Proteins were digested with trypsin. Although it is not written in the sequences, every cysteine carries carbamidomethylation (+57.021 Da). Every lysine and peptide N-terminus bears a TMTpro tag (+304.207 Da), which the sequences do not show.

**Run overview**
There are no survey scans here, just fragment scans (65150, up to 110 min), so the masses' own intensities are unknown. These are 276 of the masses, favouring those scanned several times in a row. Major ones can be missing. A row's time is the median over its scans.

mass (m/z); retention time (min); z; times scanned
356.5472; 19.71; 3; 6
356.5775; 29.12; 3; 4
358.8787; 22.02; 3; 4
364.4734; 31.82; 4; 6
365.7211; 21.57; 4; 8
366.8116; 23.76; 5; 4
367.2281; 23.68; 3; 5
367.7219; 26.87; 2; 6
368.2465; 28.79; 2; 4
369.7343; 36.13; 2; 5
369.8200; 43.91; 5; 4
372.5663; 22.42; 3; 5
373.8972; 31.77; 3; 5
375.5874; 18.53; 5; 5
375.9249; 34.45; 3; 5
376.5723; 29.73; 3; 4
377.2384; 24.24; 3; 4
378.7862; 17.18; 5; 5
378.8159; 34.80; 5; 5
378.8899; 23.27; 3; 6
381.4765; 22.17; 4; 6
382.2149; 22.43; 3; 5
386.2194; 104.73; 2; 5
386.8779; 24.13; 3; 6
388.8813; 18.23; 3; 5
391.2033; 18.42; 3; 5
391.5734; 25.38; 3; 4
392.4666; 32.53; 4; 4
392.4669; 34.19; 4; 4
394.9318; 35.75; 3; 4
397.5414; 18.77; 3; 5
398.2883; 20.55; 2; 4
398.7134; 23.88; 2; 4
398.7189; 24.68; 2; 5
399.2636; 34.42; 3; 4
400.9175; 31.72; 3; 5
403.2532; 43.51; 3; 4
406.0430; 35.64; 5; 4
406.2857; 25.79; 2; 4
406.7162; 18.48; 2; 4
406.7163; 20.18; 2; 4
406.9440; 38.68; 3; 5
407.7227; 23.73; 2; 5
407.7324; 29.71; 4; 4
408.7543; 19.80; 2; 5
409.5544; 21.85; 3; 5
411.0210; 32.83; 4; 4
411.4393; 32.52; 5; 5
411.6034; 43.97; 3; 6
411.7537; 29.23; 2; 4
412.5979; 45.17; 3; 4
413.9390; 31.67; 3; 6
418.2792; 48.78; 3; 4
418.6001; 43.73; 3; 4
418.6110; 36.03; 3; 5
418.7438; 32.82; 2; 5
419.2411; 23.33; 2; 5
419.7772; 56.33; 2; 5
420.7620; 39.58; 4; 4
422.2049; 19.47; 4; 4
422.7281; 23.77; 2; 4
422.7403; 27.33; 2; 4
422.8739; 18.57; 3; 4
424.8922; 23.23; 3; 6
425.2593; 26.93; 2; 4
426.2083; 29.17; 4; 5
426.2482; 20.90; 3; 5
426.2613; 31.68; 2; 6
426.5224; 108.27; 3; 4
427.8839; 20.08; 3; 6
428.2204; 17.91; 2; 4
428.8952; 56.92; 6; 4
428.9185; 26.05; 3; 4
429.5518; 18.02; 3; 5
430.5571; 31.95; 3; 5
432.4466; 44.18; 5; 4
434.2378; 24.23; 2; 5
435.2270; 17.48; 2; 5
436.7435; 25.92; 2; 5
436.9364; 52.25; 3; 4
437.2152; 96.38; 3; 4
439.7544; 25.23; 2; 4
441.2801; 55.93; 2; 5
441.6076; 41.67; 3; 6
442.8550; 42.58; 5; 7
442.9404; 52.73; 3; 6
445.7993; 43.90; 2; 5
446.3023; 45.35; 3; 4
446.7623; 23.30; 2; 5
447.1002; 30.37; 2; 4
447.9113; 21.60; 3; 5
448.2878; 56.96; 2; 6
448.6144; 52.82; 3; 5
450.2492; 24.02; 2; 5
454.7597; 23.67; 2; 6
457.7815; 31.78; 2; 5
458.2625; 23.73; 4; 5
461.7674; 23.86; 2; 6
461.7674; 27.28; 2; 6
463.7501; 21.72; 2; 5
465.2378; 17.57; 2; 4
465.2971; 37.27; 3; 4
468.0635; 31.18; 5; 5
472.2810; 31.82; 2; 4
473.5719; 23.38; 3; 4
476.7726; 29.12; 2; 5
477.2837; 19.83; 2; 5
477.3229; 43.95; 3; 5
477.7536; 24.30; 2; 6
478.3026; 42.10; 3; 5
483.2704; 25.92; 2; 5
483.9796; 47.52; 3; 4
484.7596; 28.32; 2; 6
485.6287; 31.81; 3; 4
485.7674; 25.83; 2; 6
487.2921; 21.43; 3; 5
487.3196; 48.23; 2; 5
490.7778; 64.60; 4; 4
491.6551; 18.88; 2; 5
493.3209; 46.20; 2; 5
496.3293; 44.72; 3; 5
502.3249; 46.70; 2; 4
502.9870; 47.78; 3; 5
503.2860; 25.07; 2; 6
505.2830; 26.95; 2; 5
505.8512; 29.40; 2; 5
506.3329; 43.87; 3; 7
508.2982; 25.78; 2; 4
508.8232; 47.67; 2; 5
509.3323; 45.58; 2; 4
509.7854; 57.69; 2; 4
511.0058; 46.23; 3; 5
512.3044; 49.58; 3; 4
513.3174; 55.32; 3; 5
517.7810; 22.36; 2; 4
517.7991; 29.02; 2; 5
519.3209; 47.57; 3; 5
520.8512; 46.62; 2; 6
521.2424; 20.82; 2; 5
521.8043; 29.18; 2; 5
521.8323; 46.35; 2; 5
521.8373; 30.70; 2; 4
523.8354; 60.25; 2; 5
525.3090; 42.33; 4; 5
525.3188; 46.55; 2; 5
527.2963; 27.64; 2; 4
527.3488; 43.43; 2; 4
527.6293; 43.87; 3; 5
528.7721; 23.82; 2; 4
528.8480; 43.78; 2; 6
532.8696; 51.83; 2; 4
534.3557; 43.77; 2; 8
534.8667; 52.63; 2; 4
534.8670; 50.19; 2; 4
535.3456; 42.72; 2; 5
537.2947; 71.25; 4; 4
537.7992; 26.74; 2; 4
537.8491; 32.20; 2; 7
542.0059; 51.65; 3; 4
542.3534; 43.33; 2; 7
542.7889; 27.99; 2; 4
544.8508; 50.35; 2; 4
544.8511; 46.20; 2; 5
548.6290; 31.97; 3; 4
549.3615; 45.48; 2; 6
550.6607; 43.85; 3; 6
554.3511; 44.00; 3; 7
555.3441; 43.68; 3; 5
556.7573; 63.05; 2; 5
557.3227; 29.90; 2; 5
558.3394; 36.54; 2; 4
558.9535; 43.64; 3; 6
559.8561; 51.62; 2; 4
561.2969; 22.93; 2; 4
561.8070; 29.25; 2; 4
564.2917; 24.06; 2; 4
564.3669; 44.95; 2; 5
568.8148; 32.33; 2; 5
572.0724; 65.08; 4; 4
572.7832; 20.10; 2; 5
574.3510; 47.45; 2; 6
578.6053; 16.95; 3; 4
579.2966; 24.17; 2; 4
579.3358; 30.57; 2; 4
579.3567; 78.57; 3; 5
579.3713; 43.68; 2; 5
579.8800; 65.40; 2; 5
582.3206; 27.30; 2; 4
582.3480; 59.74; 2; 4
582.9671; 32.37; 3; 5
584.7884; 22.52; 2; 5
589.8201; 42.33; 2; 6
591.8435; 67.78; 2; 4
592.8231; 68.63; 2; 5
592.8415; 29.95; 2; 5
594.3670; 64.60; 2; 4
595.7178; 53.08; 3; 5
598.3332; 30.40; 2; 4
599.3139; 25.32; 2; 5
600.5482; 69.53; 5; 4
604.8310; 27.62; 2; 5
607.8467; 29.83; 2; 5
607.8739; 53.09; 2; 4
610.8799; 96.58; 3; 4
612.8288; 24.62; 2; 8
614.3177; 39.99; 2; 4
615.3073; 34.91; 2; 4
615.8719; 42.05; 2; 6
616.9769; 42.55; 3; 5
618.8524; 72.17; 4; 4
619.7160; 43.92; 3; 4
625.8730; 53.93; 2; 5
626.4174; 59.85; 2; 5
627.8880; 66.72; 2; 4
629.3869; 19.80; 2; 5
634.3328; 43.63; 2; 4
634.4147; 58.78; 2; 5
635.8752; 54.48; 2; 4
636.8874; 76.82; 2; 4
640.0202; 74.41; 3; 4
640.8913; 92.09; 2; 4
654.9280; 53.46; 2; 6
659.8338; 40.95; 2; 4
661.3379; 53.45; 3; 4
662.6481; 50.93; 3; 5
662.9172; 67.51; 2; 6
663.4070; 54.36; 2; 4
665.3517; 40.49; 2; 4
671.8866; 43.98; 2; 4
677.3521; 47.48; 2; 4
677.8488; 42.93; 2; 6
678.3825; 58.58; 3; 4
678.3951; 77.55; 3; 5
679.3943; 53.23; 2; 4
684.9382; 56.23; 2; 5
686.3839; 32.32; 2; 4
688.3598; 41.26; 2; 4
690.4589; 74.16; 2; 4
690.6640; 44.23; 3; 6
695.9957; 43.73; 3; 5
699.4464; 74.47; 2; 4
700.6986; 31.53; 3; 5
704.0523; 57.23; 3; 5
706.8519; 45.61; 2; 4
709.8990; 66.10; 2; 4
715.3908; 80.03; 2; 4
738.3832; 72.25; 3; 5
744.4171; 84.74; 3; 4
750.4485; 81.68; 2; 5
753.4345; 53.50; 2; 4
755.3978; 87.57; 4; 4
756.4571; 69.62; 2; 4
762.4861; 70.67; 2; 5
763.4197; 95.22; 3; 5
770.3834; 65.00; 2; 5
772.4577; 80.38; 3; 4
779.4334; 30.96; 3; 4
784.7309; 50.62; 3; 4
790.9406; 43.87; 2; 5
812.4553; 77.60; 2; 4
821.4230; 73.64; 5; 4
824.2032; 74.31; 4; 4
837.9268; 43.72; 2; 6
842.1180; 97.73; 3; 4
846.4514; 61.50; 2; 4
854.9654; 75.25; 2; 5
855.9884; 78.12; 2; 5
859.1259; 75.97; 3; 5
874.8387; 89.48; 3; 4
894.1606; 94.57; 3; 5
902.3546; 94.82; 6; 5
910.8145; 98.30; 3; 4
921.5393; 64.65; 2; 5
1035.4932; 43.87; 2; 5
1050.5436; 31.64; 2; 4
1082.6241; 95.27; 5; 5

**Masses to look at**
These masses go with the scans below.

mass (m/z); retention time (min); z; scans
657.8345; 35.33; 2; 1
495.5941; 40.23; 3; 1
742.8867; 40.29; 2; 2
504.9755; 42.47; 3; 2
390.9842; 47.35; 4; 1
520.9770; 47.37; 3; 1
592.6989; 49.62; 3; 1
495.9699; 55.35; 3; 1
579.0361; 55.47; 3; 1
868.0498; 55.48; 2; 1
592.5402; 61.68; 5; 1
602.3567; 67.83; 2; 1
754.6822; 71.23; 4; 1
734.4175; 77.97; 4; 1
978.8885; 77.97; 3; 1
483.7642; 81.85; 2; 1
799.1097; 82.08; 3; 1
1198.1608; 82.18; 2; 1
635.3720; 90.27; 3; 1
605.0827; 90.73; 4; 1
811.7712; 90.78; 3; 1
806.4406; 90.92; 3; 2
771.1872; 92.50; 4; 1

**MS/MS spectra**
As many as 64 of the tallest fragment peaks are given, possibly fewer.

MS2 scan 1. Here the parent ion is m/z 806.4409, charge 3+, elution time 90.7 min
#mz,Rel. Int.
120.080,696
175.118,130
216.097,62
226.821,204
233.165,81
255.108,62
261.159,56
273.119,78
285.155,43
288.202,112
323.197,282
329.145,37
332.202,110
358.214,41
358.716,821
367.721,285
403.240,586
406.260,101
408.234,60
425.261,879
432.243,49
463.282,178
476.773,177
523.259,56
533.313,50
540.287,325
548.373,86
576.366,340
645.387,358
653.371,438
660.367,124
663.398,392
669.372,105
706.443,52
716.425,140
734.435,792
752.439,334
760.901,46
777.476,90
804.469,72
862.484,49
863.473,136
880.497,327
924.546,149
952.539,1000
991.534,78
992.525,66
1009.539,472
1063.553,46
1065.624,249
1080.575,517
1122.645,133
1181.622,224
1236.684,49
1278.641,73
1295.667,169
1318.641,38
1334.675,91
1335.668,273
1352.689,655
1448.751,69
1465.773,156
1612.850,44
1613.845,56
Annotated peaks:
y1 +R: 175.118
y2 +L: 288.202
y3 +H: 425.261
y4 +D: 540.287
y5 +I: 653.371
y6 +V: 752.439
y7 +Q: 880.497
y8 +E: 1009.539
y9 +A: 1080.575
y10 +T: 1181.622
y11 +N: 1295.667
y12 +G: 1352.689
y13 +L: 1465.773
y14 +F: 1612.850
b1 +T: 406.260
b2 +G: 463.282
b3 +I: 576.366
b4 +S: 663.398
b5 +A: 734.435
b7 +AF: 952.539
b8 +L: 1065.624
b9 +G: 1122.645
b10 +N: 1236.684
y3-17: 408.234
y4-17: 523.259
y6-18^2: 367.721
y7-18: 862.484
y7-17: 863.473
y7-17^2: 432.243
y8-18: 991.534
y9-17: 1063.553
y11-17: 1278.641
y12-18: 1334.675
y12-17: 1335.668
y13-17: 1448.751
b4-18: 645.387
b5-18: 716.425
a3: 548.373
a5: 706.443
a7: 924.546
int. NT: 216.097
int. FL-28: 233.165
int. GNT-18: 255.108
int. FL: 261.159
int. GNT: 273.119
int. LGN: 285.155
int. AEQ: 329.145
F immonium: 120.080
y14 M+1: 1613.845
Top hit: TGISAAFLGNTAEQVIDHLR - 0.99

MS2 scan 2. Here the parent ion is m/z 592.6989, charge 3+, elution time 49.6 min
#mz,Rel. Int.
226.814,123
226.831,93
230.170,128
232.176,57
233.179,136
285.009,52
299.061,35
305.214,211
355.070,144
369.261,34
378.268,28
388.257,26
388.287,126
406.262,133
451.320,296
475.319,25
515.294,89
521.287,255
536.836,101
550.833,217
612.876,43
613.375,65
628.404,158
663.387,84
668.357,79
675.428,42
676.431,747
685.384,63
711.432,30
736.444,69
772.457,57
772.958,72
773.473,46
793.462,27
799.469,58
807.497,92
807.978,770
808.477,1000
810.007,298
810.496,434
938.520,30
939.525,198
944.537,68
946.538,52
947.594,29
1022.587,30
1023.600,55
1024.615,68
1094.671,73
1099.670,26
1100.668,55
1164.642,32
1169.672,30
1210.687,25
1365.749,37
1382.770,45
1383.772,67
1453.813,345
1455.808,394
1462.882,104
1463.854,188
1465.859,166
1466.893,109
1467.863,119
Annotated peaks:
y1 +K: 451.320
y3 +PQ: 676.431
y5^2 +FK: 628.404
b1 +T: 406.262
b2 +D: 521.287
b3 +F: 668.357
b4 +K: 1100.668
b4^2: 550.833
b6^2 +PQ: 663.387
a1: 378.268
intact tag: 305.214
Top hit: TDFKPQK - 0.95

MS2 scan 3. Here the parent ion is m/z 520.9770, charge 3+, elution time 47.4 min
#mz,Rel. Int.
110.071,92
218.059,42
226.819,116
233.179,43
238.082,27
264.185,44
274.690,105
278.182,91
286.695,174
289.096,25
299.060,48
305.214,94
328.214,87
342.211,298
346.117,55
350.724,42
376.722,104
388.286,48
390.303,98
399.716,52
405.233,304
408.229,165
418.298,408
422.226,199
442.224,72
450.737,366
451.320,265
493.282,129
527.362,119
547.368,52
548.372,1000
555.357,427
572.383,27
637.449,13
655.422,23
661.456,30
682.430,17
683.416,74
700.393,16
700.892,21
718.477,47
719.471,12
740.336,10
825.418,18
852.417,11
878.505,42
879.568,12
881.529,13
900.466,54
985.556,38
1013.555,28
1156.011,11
Annotated peaks:
y1 +K: 451.320
y2 +P: 548.372
y2^2: 274.690
y3 +L: 661.456
y4 +G: 718.477
y5 +C: 878.505
b1 +L: 418.298
b2 +H: 555.357
b2^2: 278.182
b3 +Q: 683.416
b3^2: 342.211
b4^2 +C: 422.226
b5 +G: 900.466
b5^2: 450.737
b6 +L: 1013.555
b5-17^2: 442.224
a1: 390.303
a2: 527.362
a3: 655.422
a6: 985.556
int. CG: 218.059
int. QC: 289.096
int. QCG: 346.117
H immonium: 110.071
intact tag: 305.214
Top hit: LHQCGLPK - 0.99

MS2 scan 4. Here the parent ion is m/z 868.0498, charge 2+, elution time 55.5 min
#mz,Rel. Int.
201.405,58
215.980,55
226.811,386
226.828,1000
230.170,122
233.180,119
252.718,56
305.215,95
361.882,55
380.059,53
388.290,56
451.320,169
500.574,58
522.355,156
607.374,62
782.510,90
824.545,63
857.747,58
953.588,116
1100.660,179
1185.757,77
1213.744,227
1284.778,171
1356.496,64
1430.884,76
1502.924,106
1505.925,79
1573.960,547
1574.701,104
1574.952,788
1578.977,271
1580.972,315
Annotated peaks:
y1 +K: 451.320
y2 +A: 522.355
y4 +FI: 782.510
b2 +SK: 824.545
b3 +E: 953.588
b4 +F: 1100.660
b5 +I: 1213.744
b5^2: 607.374
b6 +A: 1284.778
intact tag: 305.215
Top hit: SKEFIAK - 0.95

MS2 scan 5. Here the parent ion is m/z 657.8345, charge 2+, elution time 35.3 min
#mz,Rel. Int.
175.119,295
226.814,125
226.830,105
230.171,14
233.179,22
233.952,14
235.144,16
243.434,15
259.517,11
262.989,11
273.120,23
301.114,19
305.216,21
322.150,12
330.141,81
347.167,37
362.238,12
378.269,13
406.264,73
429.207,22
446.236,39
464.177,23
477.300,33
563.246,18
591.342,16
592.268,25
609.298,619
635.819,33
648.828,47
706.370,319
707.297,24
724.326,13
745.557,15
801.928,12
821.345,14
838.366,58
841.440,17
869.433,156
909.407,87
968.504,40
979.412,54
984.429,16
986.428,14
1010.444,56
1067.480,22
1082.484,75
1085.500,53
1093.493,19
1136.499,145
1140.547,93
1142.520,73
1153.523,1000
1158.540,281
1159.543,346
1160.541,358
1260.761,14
Annotated peaks:
y1 +R: 175.119
y3 +GD: 347.167
y4 +V: 446.236
y5 +Y: 609.298
y6 +D: 724.326
y8 +GG: 838.366
y9 +A: 909.407
b1 +T: 406.264
b2 +A: 477.300
b4 +GG: 591.342
b5 +D: 706.370
b6 +Y: 869.433
b7 +V: 968.504
b9 +GD: 1140.547
y2-17: 273.120
y3-17: 330.141
y4-17: 429.207
y5-17: 592.268
y6-17: 707.297
y8-17: 821.345
a1: 378.269
a6: 841.440
precursor-18^2: 648.828
int. AGGD: 301.114
intact tag: 305.216
Top hit: TAGGDYVGDR - 0.99

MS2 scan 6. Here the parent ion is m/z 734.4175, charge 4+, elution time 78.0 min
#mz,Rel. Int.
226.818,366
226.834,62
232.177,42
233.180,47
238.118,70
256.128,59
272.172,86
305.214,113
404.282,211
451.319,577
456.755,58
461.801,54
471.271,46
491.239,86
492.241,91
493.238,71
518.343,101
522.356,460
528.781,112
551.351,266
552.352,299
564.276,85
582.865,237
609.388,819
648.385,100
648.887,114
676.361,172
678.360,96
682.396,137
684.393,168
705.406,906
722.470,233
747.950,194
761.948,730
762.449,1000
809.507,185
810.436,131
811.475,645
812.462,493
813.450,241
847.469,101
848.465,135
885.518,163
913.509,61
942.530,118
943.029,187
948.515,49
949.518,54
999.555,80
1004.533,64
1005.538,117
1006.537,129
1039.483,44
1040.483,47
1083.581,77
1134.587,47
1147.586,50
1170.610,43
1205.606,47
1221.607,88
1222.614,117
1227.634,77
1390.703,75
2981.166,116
Annotated peaks:
y1 +K: 451.319
y2 +A: 522.356
y3 +S: 609.388
y4 +L: 722.470
y5 +S: 809.507
b3^2 +GKQ: 461.801
b4^2 +L: 518.343
b5^2 +E: 582.865
b6^2 +M: 648.385
b8^2 +GG: 705.406
b9^2 +L: 761.948
b10^2 +V: 811.475
b12^2 +FD: 942.530
b13^2 +N: 999.555
intact tag: 305.214
b6^2 M+1: 648.887
b9^2 M+1: 762.449
b12^2 M+1: 943.029
Top hit: GKQLEMGGLVFDNQSLSAK - 0.99

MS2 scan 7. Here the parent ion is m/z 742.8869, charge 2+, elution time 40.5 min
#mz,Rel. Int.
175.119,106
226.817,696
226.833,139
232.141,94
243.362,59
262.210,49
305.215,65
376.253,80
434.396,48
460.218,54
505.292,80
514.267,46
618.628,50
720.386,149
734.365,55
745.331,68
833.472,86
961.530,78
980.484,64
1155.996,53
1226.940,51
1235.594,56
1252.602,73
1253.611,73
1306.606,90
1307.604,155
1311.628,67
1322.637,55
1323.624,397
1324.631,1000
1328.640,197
Annotated peaks:
y1 +R: 175.119
y2 +G: 232.141
y8: 980.484
b1 +A: 376.253
b2 +E: 505.292
b4 +TN: 720.386
b5 +I: 833.472
b6 +Q: 961.530
intact tag: 305.215
Top hit: AETNIQYEGR - 0.99

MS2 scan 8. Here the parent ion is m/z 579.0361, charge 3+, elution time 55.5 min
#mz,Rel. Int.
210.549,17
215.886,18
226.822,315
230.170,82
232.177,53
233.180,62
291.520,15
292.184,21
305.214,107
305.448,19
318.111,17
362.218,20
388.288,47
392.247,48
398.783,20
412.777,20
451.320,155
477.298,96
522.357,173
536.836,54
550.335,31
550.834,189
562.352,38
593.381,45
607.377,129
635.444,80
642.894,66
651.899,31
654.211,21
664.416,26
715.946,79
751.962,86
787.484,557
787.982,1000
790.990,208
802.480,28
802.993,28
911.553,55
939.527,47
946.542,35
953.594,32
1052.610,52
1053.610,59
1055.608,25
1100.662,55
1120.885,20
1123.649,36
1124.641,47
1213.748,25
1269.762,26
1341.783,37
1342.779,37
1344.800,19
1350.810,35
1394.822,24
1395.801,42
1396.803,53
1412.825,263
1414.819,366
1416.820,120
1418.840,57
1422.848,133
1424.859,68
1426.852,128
Same neutral mass as scan 4, at another charge and at about the same time. Shared peaks include that scan's b3, b4, b5, b5^2, y1 and y2.
Annotated peaks:
y1 +K: 451.320
y2 +A: 522.357
y3 +I: 635.444
y5 +EF: 911.553
b1 +S: 392.247
b2^2 +K: 412.777
b3 +E: 953.594
b3^2: 477.298
b4 +F: 1100.662
b4^2: 550.834
b5 +I: 1213.748
b5^2: 607.377
b6^2 +A: 642.894
intact tag: 305.214
Top hit: SKEFIAK - 0.99

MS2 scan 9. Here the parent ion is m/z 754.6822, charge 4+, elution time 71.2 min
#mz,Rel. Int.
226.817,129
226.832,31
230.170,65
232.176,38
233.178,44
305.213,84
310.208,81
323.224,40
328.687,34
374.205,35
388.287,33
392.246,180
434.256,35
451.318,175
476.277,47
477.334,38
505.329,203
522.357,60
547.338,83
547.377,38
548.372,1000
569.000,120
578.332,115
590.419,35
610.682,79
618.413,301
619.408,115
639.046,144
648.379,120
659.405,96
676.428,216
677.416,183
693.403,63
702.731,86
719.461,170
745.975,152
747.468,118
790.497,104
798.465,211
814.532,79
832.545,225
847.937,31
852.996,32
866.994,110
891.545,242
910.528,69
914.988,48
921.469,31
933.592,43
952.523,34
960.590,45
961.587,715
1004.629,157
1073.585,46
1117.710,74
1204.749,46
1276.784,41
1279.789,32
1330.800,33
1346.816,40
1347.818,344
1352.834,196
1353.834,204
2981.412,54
Annotated peaks:
y1 +K: 451.318
y2 +A: 522.357
y3 +P: 619.408
y3^2: 310.208
y4 +G: 676.428
y5 +A: 747.468
y6 +Y: 910.528
y7 +Y: 1073.585
b1 +E: 434.256
b2 +L: 547.338
b8^2: 798.465
b9^2 +H: 866.994
b9^3: 578.332
b10^3 +P: 610.682
b11^3 +I: 648.379
b12^3 +Y: 702.731
y2-17: 505.329
y4-17: 659.405
int. PIY: 374.205
intact tag: 305.213
Top hit: ELPQYIKDHPIYYAGPAK - 0.99
Further peaks fit a co-eluting peptide: SIITLEPK [z=2] - y2 548.372, b3 618.413, y3 677.416, b4 719.461, y4 790.497, b5 832.545, y5 891.545, b6 961.587, y6 1004.629, y7 1117.710

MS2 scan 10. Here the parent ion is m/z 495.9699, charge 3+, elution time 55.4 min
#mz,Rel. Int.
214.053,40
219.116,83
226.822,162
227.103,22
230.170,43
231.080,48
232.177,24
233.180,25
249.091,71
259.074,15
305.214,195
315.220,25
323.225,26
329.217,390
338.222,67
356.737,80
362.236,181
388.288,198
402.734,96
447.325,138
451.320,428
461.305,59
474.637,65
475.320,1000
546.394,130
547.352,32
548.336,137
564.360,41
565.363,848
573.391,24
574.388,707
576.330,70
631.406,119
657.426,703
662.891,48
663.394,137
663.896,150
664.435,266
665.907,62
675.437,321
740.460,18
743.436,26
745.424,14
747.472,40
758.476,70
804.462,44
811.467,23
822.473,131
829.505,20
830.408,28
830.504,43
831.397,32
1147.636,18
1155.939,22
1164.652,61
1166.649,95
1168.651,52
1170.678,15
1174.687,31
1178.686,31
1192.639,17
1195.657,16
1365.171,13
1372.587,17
Annotated peaks:
y1 +K: 451.320
y2 +N: 565.363
y3 +V: 664.435
y4 +M(+15.99): 811.467
b1 +G: 362.236
b2 +L: 475.320
b3 +V: 574.388
b4 +T: 675.437
b5 +M(+15.99): 822.473
y2-18: 547.352
y2-17: 548.336
y4-64: 747.472
b4-18: 657.426
b5-64: 758.476
b5-18: 804.462
a2: 447.325
a3: 546.394
precursor-64^3: 474.637
int. TM(+15.99)-18: 231.080
int. TM(+15.99): 249.091
intact tag: 305.214
Top hit: GLVTM(+15.99)VNK - 0.99

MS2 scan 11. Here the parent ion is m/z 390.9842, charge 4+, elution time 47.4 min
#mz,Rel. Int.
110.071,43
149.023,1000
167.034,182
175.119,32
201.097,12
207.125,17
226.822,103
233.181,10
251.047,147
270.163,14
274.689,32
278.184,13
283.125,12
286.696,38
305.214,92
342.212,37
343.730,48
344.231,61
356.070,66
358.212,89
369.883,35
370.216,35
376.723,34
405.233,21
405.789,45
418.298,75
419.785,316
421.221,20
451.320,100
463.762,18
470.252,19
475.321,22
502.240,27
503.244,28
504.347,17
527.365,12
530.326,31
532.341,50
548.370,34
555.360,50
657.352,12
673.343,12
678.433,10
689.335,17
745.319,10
Same neutral mass as scan 3, at another charge and at about the same time. The peaks in common include that scan's b1, b2, b2^2, b3^2, y1, y2 and y2^2.
Annotated peaks:
y1 +K: 451.320
y2 +P: 548.370
y2^2: 274.689
b1 +L: 418.298
b2 +H: 555.360
b2^2: 278.184
b3^2 +Q: 342.212
a2: 527.365
H immonium: 110.071
intact tag: 305.214
Top hit: LHQCGLPK - 0.90

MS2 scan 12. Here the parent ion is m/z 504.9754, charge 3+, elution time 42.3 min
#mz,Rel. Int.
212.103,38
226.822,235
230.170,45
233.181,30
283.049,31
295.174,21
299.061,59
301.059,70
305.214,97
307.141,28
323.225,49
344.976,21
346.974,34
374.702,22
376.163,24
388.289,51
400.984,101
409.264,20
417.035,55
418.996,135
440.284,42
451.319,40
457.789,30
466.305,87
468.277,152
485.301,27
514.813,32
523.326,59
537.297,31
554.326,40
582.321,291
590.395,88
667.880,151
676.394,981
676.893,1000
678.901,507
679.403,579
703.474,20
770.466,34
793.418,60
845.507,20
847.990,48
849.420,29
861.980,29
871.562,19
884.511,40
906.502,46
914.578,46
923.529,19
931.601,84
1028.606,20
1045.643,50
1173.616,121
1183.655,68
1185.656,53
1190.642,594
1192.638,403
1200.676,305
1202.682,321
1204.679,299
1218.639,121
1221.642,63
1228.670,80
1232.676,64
Annotated peaks:
y5: 931.601
y5^2: 466.305
y6 +N: 1045.643
y6^2: 523.326
b1 +Y: 468.277
b2 +N: 582.321
b4 +PN: 793.418
b5 +L: 906.502
y2-17: 590.395
y3-17: 703.474
y4-17^2: 409.264
y5-17: 914.578
y5-17^2: 457.789
y6-17^2: 514.813
a1: 440.284
a2: 554.326
intact tag: 305.214
Top hit: YNPNLKR - 0.90

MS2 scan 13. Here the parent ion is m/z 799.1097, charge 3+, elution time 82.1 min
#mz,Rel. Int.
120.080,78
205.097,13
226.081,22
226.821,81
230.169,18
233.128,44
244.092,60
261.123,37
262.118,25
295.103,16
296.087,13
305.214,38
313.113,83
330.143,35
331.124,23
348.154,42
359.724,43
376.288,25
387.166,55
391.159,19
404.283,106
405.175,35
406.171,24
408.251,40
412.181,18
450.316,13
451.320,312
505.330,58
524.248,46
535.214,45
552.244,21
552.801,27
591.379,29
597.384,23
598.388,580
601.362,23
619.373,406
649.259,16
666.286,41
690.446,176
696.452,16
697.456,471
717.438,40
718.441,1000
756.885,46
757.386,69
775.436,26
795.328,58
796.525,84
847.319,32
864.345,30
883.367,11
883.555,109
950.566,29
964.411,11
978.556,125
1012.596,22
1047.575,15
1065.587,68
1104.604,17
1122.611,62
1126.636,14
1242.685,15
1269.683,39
Annotated peaks:
y1 +K: 451.320
y2 +F: 598.388
y3 +V: 697.456
y4 +V: 796.525
y5 +S: 883.555
y6 +E: 1012.596
y7 +N: 1126.636
b1 +V: 404.283
b2 +T: 505.330
b3 +N: 619.373
b4 +V: 718.441
b6 +PY: 978.556
b7 +S: 1065.587
b8 +G: 1122.611
b9 +F: 1269.683
b3-18: 601.362
b7-18: 1047.575
b8-18: 1104.604
a1: 376.288
a3: 591.379
a4: 690.446
a6: 950.566
int. GF: 205.097
int. NE-18: 226.081
int. PY-28: 233.128
int. NE: 244.092
int. PY: 261.123
int. FN: 262.118
int. NES-18: 313.113
int. PYS-18: 330.143
int. NES: 331.124
int. PYS: 348.154
int. FNE: 391.159
int. PYSG: 405.175
int. SGFN: 406.171
int. PYSGF: 552.244
int. PYSGFN: 666.286
F immonium: 120.080
intact tag: 305.214
Top hit: VTNVPYSGFNESVVFK - 0.99

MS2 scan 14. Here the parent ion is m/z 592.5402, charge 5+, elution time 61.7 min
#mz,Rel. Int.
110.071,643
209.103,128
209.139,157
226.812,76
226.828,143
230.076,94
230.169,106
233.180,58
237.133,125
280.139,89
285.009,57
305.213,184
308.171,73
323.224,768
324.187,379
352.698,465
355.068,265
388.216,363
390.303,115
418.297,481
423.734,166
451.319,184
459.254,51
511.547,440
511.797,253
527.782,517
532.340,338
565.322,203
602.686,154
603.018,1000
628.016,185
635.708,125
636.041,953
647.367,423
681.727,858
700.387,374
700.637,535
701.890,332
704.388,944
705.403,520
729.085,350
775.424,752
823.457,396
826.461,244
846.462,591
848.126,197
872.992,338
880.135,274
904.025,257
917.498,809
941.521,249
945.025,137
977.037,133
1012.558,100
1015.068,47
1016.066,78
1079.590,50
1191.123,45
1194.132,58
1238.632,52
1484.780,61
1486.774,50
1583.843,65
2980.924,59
Annotated peaks:
b1 +I: 418.297
b2 +N: 532.340
b3 +D: 647.367
b4 +G: 704.388
b5 +A: 775.424
b6 +A: 846.462
b7 +A: 917.498
b8^2 +H: 527.782
a1: 390.303
int. AAH: 280.139
int. AHV: 308.171
H immonium: 110.071
intact tag: 305.213
Top hit: INDGAAAHVLM(+15.99)SESEAKKR as its M+3 isotope - 0.90

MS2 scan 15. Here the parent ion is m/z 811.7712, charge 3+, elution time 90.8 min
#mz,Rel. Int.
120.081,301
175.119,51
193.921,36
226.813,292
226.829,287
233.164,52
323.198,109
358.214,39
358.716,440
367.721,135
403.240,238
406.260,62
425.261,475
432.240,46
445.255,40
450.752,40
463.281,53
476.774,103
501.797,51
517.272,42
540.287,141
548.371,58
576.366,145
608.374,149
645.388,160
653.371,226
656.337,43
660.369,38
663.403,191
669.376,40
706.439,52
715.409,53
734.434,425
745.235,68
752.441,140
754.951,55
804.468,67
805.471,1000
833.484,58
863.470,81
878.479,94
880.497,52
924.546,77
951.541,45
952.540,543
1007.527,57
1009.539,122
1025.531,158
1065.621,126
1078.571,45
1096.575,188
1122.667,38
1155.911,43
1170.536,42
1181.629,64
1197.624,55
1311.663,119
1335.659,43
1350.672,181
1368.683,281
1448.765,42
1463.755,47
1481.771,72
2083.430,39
Annotated peaks: none
Top hit: unassigned

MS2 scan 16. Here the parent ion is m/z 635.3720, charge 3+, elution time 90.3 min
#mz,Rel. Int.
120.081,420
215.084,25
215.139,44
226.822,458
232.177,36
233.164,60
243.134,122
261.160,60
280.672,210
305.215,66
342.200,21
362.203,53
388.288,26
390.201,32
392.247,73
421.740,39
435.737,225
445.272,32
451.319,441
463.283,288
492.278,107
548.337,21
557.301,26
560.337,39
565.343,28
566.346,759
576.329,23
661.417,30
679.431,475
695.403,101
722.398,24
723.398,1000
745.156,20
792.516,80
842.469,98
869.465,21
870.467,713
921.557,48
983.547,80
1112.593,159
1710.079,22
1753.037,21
Annotated peaks:
y1 +K: 451.319
y2 +D: 566.346
y3 +L: 679.431
y4 +I: 792.516
y5 +E: 921.557
b1 +S: 392.247
b2 +A: 463.283
b3 +P: 560.337
b4 +Y: 723.398
b5 +F: 870.467
b6 +L: 983.547
b7 +E: 1112.593
y2-18: 548.337
y3-18: 661.417
b2-18: 445.272
a4: 695.403
a5: 842.469
int. LE-28: 215.139
int. FL-28: 233.164
int. LE: 243.134
int. FL: 261.160
int. ILD: 342.200
int. FLE: 390.201
F immonium: 120.081
intact tag: 305.215
Top hit: SAPYFLEILDK - 0.99

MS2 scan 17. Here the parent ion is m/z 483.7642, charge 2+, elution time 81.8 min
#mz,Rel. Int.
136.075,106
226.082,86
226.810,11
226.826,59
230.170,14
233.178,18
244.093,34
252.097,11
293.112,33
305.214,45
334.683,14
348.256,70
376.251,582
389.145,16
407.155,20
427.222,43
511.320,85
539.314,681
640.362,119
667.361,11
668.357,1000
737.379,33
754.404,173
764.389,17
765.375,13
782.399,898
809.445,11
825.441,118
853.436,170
Annotated peaks: none
Top hit: unassigned

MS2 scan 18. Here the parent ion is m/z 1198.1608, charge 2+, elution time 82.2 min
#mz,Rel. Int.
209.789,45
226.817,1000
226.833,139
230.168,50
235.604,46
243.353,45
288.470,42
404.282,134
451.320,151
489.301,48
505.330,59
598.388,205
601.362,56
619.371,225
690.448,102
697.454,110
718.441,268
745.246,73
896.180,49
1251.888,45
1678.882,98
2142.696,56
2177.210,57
Same neutral mass as scan 13, in a different charge state and at about the same time. The peaks in common include that scan's b1, b2, b3, b4, y1, y2 and y3.
Annotated peaks:
y1 +K: 451.320
y2 +F: 598.388
y3 +V: 697.454
b1 +V: 404.282
b2 +T: 505.330
b3 +N: 619.371
b4 +V: 718.441
b3-18: 601.362
a4: 690.448
Top hit: VTNVPYSGFNESVVFK - 0.90

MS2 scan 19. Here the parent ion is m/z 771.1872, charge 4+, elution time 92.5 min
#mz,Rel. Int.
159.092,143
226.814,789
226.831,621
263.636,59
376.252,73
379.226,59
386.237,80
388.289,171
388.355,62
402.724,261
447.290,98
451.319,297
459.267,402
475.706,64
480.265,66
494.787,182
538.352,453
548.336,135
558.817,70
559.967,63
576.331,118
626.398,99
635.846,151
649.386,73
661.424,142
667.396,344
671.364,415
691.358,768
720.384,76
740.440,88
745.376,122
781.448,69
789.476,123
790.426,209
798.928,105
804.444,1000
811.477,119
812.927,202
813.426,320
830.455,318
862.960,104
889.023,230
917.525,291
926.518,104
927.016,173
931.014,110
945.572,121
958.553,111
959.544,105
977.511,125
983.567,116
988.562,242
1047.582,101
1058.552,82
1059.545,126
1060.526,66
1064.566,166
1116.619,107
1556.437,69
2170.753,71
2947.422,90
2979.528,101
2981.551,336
Annotated peaks:
y1 +K: 451.319
y2 +S: 538.352
y3 +E: 667.396
y4 +Y: 830.455
y6 +SF: 1064.566
y10^2: 927.016
y11^2 +I: 983.567
y12^2 +Q: 1047.582
b1 +A: 376.252
b2 +A: 447.290
b3 +E: 576.331
b4 +D: 691.358
b5 +L: 804.444
b6 +L: 917.525
b7 +A: 988.562
b8 +Q: 1116.619
b11^2 +IDK: 889.023
b12^2 +L: 945.572
y3-18: 649.386
y4-17: 813.426
y5-18^2: 480.265
a3: 548.336
int. IDK: 661.424
int. QIDK: 789.476
Top hit: AAEDLLAQIDKLQSFYESK - 0.99

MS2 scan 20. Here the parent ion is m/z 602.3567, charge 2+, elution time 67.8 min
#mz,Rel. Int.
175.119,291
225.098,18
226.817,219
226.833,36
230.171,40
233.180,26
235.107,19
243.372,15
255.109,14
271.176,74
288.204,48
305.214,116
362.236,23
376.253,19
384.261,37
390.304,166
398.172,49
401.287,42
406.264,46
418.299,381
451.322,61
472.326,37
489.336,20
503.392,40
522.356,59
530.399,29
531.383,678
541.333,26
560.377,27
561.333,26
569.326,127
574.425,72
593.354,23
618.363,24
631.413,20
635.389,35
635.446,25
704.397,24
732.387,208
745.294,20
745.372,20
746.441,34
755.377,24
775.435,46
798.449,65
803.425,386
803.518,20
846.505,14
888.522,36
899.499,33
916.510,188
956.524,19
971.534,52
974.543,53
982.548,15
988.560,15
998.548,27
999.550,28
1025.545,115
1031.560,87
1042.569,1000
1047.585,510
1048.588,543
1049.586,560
Annotated peaks:
y1 +R: 175.119
y2 +L: 288.204
y3 +L: 401.287
y4 +A: 472.326
y5 +Y: 635.389
y6 +Y: 798.449
b1 +T: 406.264
b2 +Y: 569.326
b3 +Y: 732.387
b4 +A: 803.425
b5 +L: 916.510
y2-17: 271.176
y3-17: 384.261
y5-17: 618.363
a2: 541.333
a3: 704.397
a4: 775.435
precursor-18^2: 593.354
int. YYA: 398.172
intact tag: 305.214
Top hit: TYYALLR - 0.99

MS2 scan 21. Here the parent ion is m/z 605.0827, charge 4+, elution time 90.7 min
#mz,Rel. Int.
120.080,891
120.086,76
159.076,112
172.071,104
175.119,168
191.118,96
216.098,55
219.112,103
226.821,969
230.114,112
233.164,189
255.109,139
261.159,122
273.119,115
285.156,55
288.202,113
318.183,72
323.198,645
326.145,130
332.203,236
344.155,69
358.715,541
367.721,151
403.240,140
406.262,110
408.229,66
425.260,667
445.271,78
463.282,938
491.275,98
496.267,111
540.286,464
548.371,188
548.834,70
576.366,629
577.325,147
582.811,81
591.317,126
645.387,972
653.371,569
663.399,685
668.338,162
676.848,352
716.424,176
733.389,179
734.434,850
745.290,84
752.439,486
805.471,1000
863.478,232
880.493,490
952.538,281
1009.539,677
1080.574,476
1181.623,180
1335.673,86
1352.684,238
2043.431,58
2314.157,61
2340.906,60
Same neutral mass as scan 1, in a different charge state and at about the same time. Shared peaks include scan 1's y4, y5, y6, y7, y8, y9, y10 and y12.
Annotated peaks:
y1 +R: 175.119
y2 +L: 288.202
y3 +H: 425.260
y4 +D: 540.286
y5 +I: 653.371
y6 +V: 752.439
y7 +Q: 880.493
y8 +E: 1009.539
y9 +A: 1080.574
y10 +T: 1181.623
y10^2: 591.317
y12 +GN: 1352.684
y12^2: 676.848
y13^2 +L: 733.389
b1 +T: 406.262
b2 +G: 463.282
b3 +I: 576.366
b4 +S: 663.399
b5 +A: 734.434
b6 +A: 805.471
b7 +F: 952.538
y5-18^2: 318.183
y6-18^2: 367.721
y7-17: 863.478
y8-18^2: 496.267
y12-17: 1335.673
y12-17^2: 668.338
b2-18: 445.271
b4-18: 645.387
b5-18: 716.424
a3: 548.371
int. SA: 159.076
int. GN: 172.071
int. AF-28: 191.118
int. NT: 216.098
int. AF: 219.112
int. SAA: 230.114
int. FL-28: 233.164
int. GNT-18: 255.109
int. FL: 261.159
int. GNT: 273.119
int. LGN: 285.156
int. GNTA: 344.155
F immonium: 120.080
Top hit: TGISAAFLGNTAEQVIDHLR - 0.99

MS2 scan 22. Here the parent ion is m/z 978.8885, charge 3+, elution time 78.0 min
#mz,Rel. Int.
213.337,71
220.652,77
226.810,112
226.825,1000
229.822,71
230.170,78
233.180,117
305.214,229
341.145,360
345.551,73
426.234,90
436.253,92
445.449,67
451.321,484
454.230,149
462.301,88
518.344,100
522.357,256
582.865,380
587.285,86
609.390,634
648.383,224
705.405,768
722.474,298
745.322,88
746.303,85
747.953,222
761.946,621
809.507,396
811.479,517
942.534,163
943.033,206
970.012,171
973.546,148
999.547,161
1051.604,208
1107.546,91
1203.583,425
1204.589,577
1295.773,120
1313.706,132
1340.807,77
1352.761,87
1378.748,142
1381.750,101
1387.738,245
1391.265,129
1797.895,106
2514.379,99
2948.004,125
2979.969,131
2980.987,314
The same neutral mass as scan 6, in a different charge state and at about the same time. Shared peaks include scan 6's b10^2, b12^2, b13^2, y1, y2, y3, y4 and y5.
Annotated peaks:
y1 +K: 451.321
y2 +A: 522.357
y3 +S: 609.390
y4 +L: 722.474
y5 +S: 809.507
y7 +NQ: 1051.604
y9 +FD: 1313.706
b4^2: 518.344
b5^2 +E: 582.865
b6 +M: 1295.773
b6^2: 648.383
b7 +G: 1352.761
b8^2 +G: 705.405
b9^2 +L: 761.946
b10^2 +V: 811.479
b12^2 +FD: 942.534
b13^2 +N: 999.547
intact tag: 305.214
b12^2 M+1: 943.033
Top hit: GKQLEMGGLVFDNQSLSAK - 0.99

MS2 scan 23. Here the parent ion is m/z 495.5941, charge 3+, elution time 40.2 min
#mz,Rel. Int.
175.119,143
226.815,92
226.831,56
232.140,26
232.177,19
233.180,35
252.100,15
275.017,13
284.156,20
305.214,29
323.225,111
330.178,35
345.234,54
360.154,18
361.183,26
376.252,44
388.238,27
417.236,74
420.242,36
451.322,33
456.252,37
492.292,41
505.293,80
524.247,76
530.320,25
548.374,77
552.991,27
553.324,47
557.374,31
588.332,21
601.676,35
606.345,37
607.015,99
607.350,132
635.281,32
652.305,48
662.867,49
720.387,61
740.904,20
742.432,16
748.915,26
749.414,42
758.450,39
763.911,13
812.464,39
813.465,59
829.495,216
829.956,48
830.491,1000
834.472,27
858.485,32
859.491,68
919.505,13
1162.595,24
Same neutral mass as scan 7, in a different charge state and at about the same time. Shared peaks include that scan's b1, b2, b4, y1 and y2.
Annotated peaks:
y1 +R: 175.119
y2 +G: 232.140
y3 +E: 361.183
y4 +Y: 524.247
y5 +Q: 652.305
b1 +A: 376.252
b2 +E: 505.293
b3 +T: 606.345
b4 +N: 720.387
y5-17: 635.281
b3-18: 588.332
intact tag: 305.214
Top hit: AETNIQYEGR - 0.99

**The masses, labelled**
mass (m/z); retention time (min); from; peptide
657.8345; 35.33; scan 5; TAGGDYVGDR
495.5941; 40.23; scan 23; AETNIQYEGR
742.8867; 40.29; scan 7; AETNIQYEGR
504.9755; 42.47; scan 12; YNPNLKR
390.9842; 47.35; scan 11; LHQCGLPK
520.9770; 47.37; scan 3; LHQCGLPK
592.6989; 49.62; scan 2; TDFKPQK
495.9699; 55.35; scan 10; GLVTM(+15.99)VNK
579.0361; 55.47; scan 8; SKEFIAK
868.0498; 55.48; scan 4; SKEFIAK
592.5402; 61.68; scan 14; INDGAAAHVLM(+15.99)SESEAKKR as its M+3 isotope
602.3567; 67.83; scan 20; TYYALLR
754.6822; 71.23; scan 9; ELPQYIKDHPIYYAGPAK
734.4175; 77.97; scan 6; GKQLEMGGLVFDNQSLSAK
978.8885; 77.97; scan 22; GKQLEMGGLVFDNQSLSAK
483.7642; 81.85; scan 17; no label
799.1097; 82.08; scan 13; VTNVPYSGFNESVVFK
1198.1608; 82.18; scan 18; VTNVPYSGFNESVVFK
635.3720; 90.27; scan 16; SAPYFLEILDK
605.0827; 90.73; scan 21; TGISAAFLGNTAEQVIDHLR
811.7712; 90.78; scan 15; no label
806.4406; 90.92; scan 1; TGISAAFLGNTAEQVIDHLR
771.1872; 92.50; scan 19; AAEDLLAQIDKLQSFYESK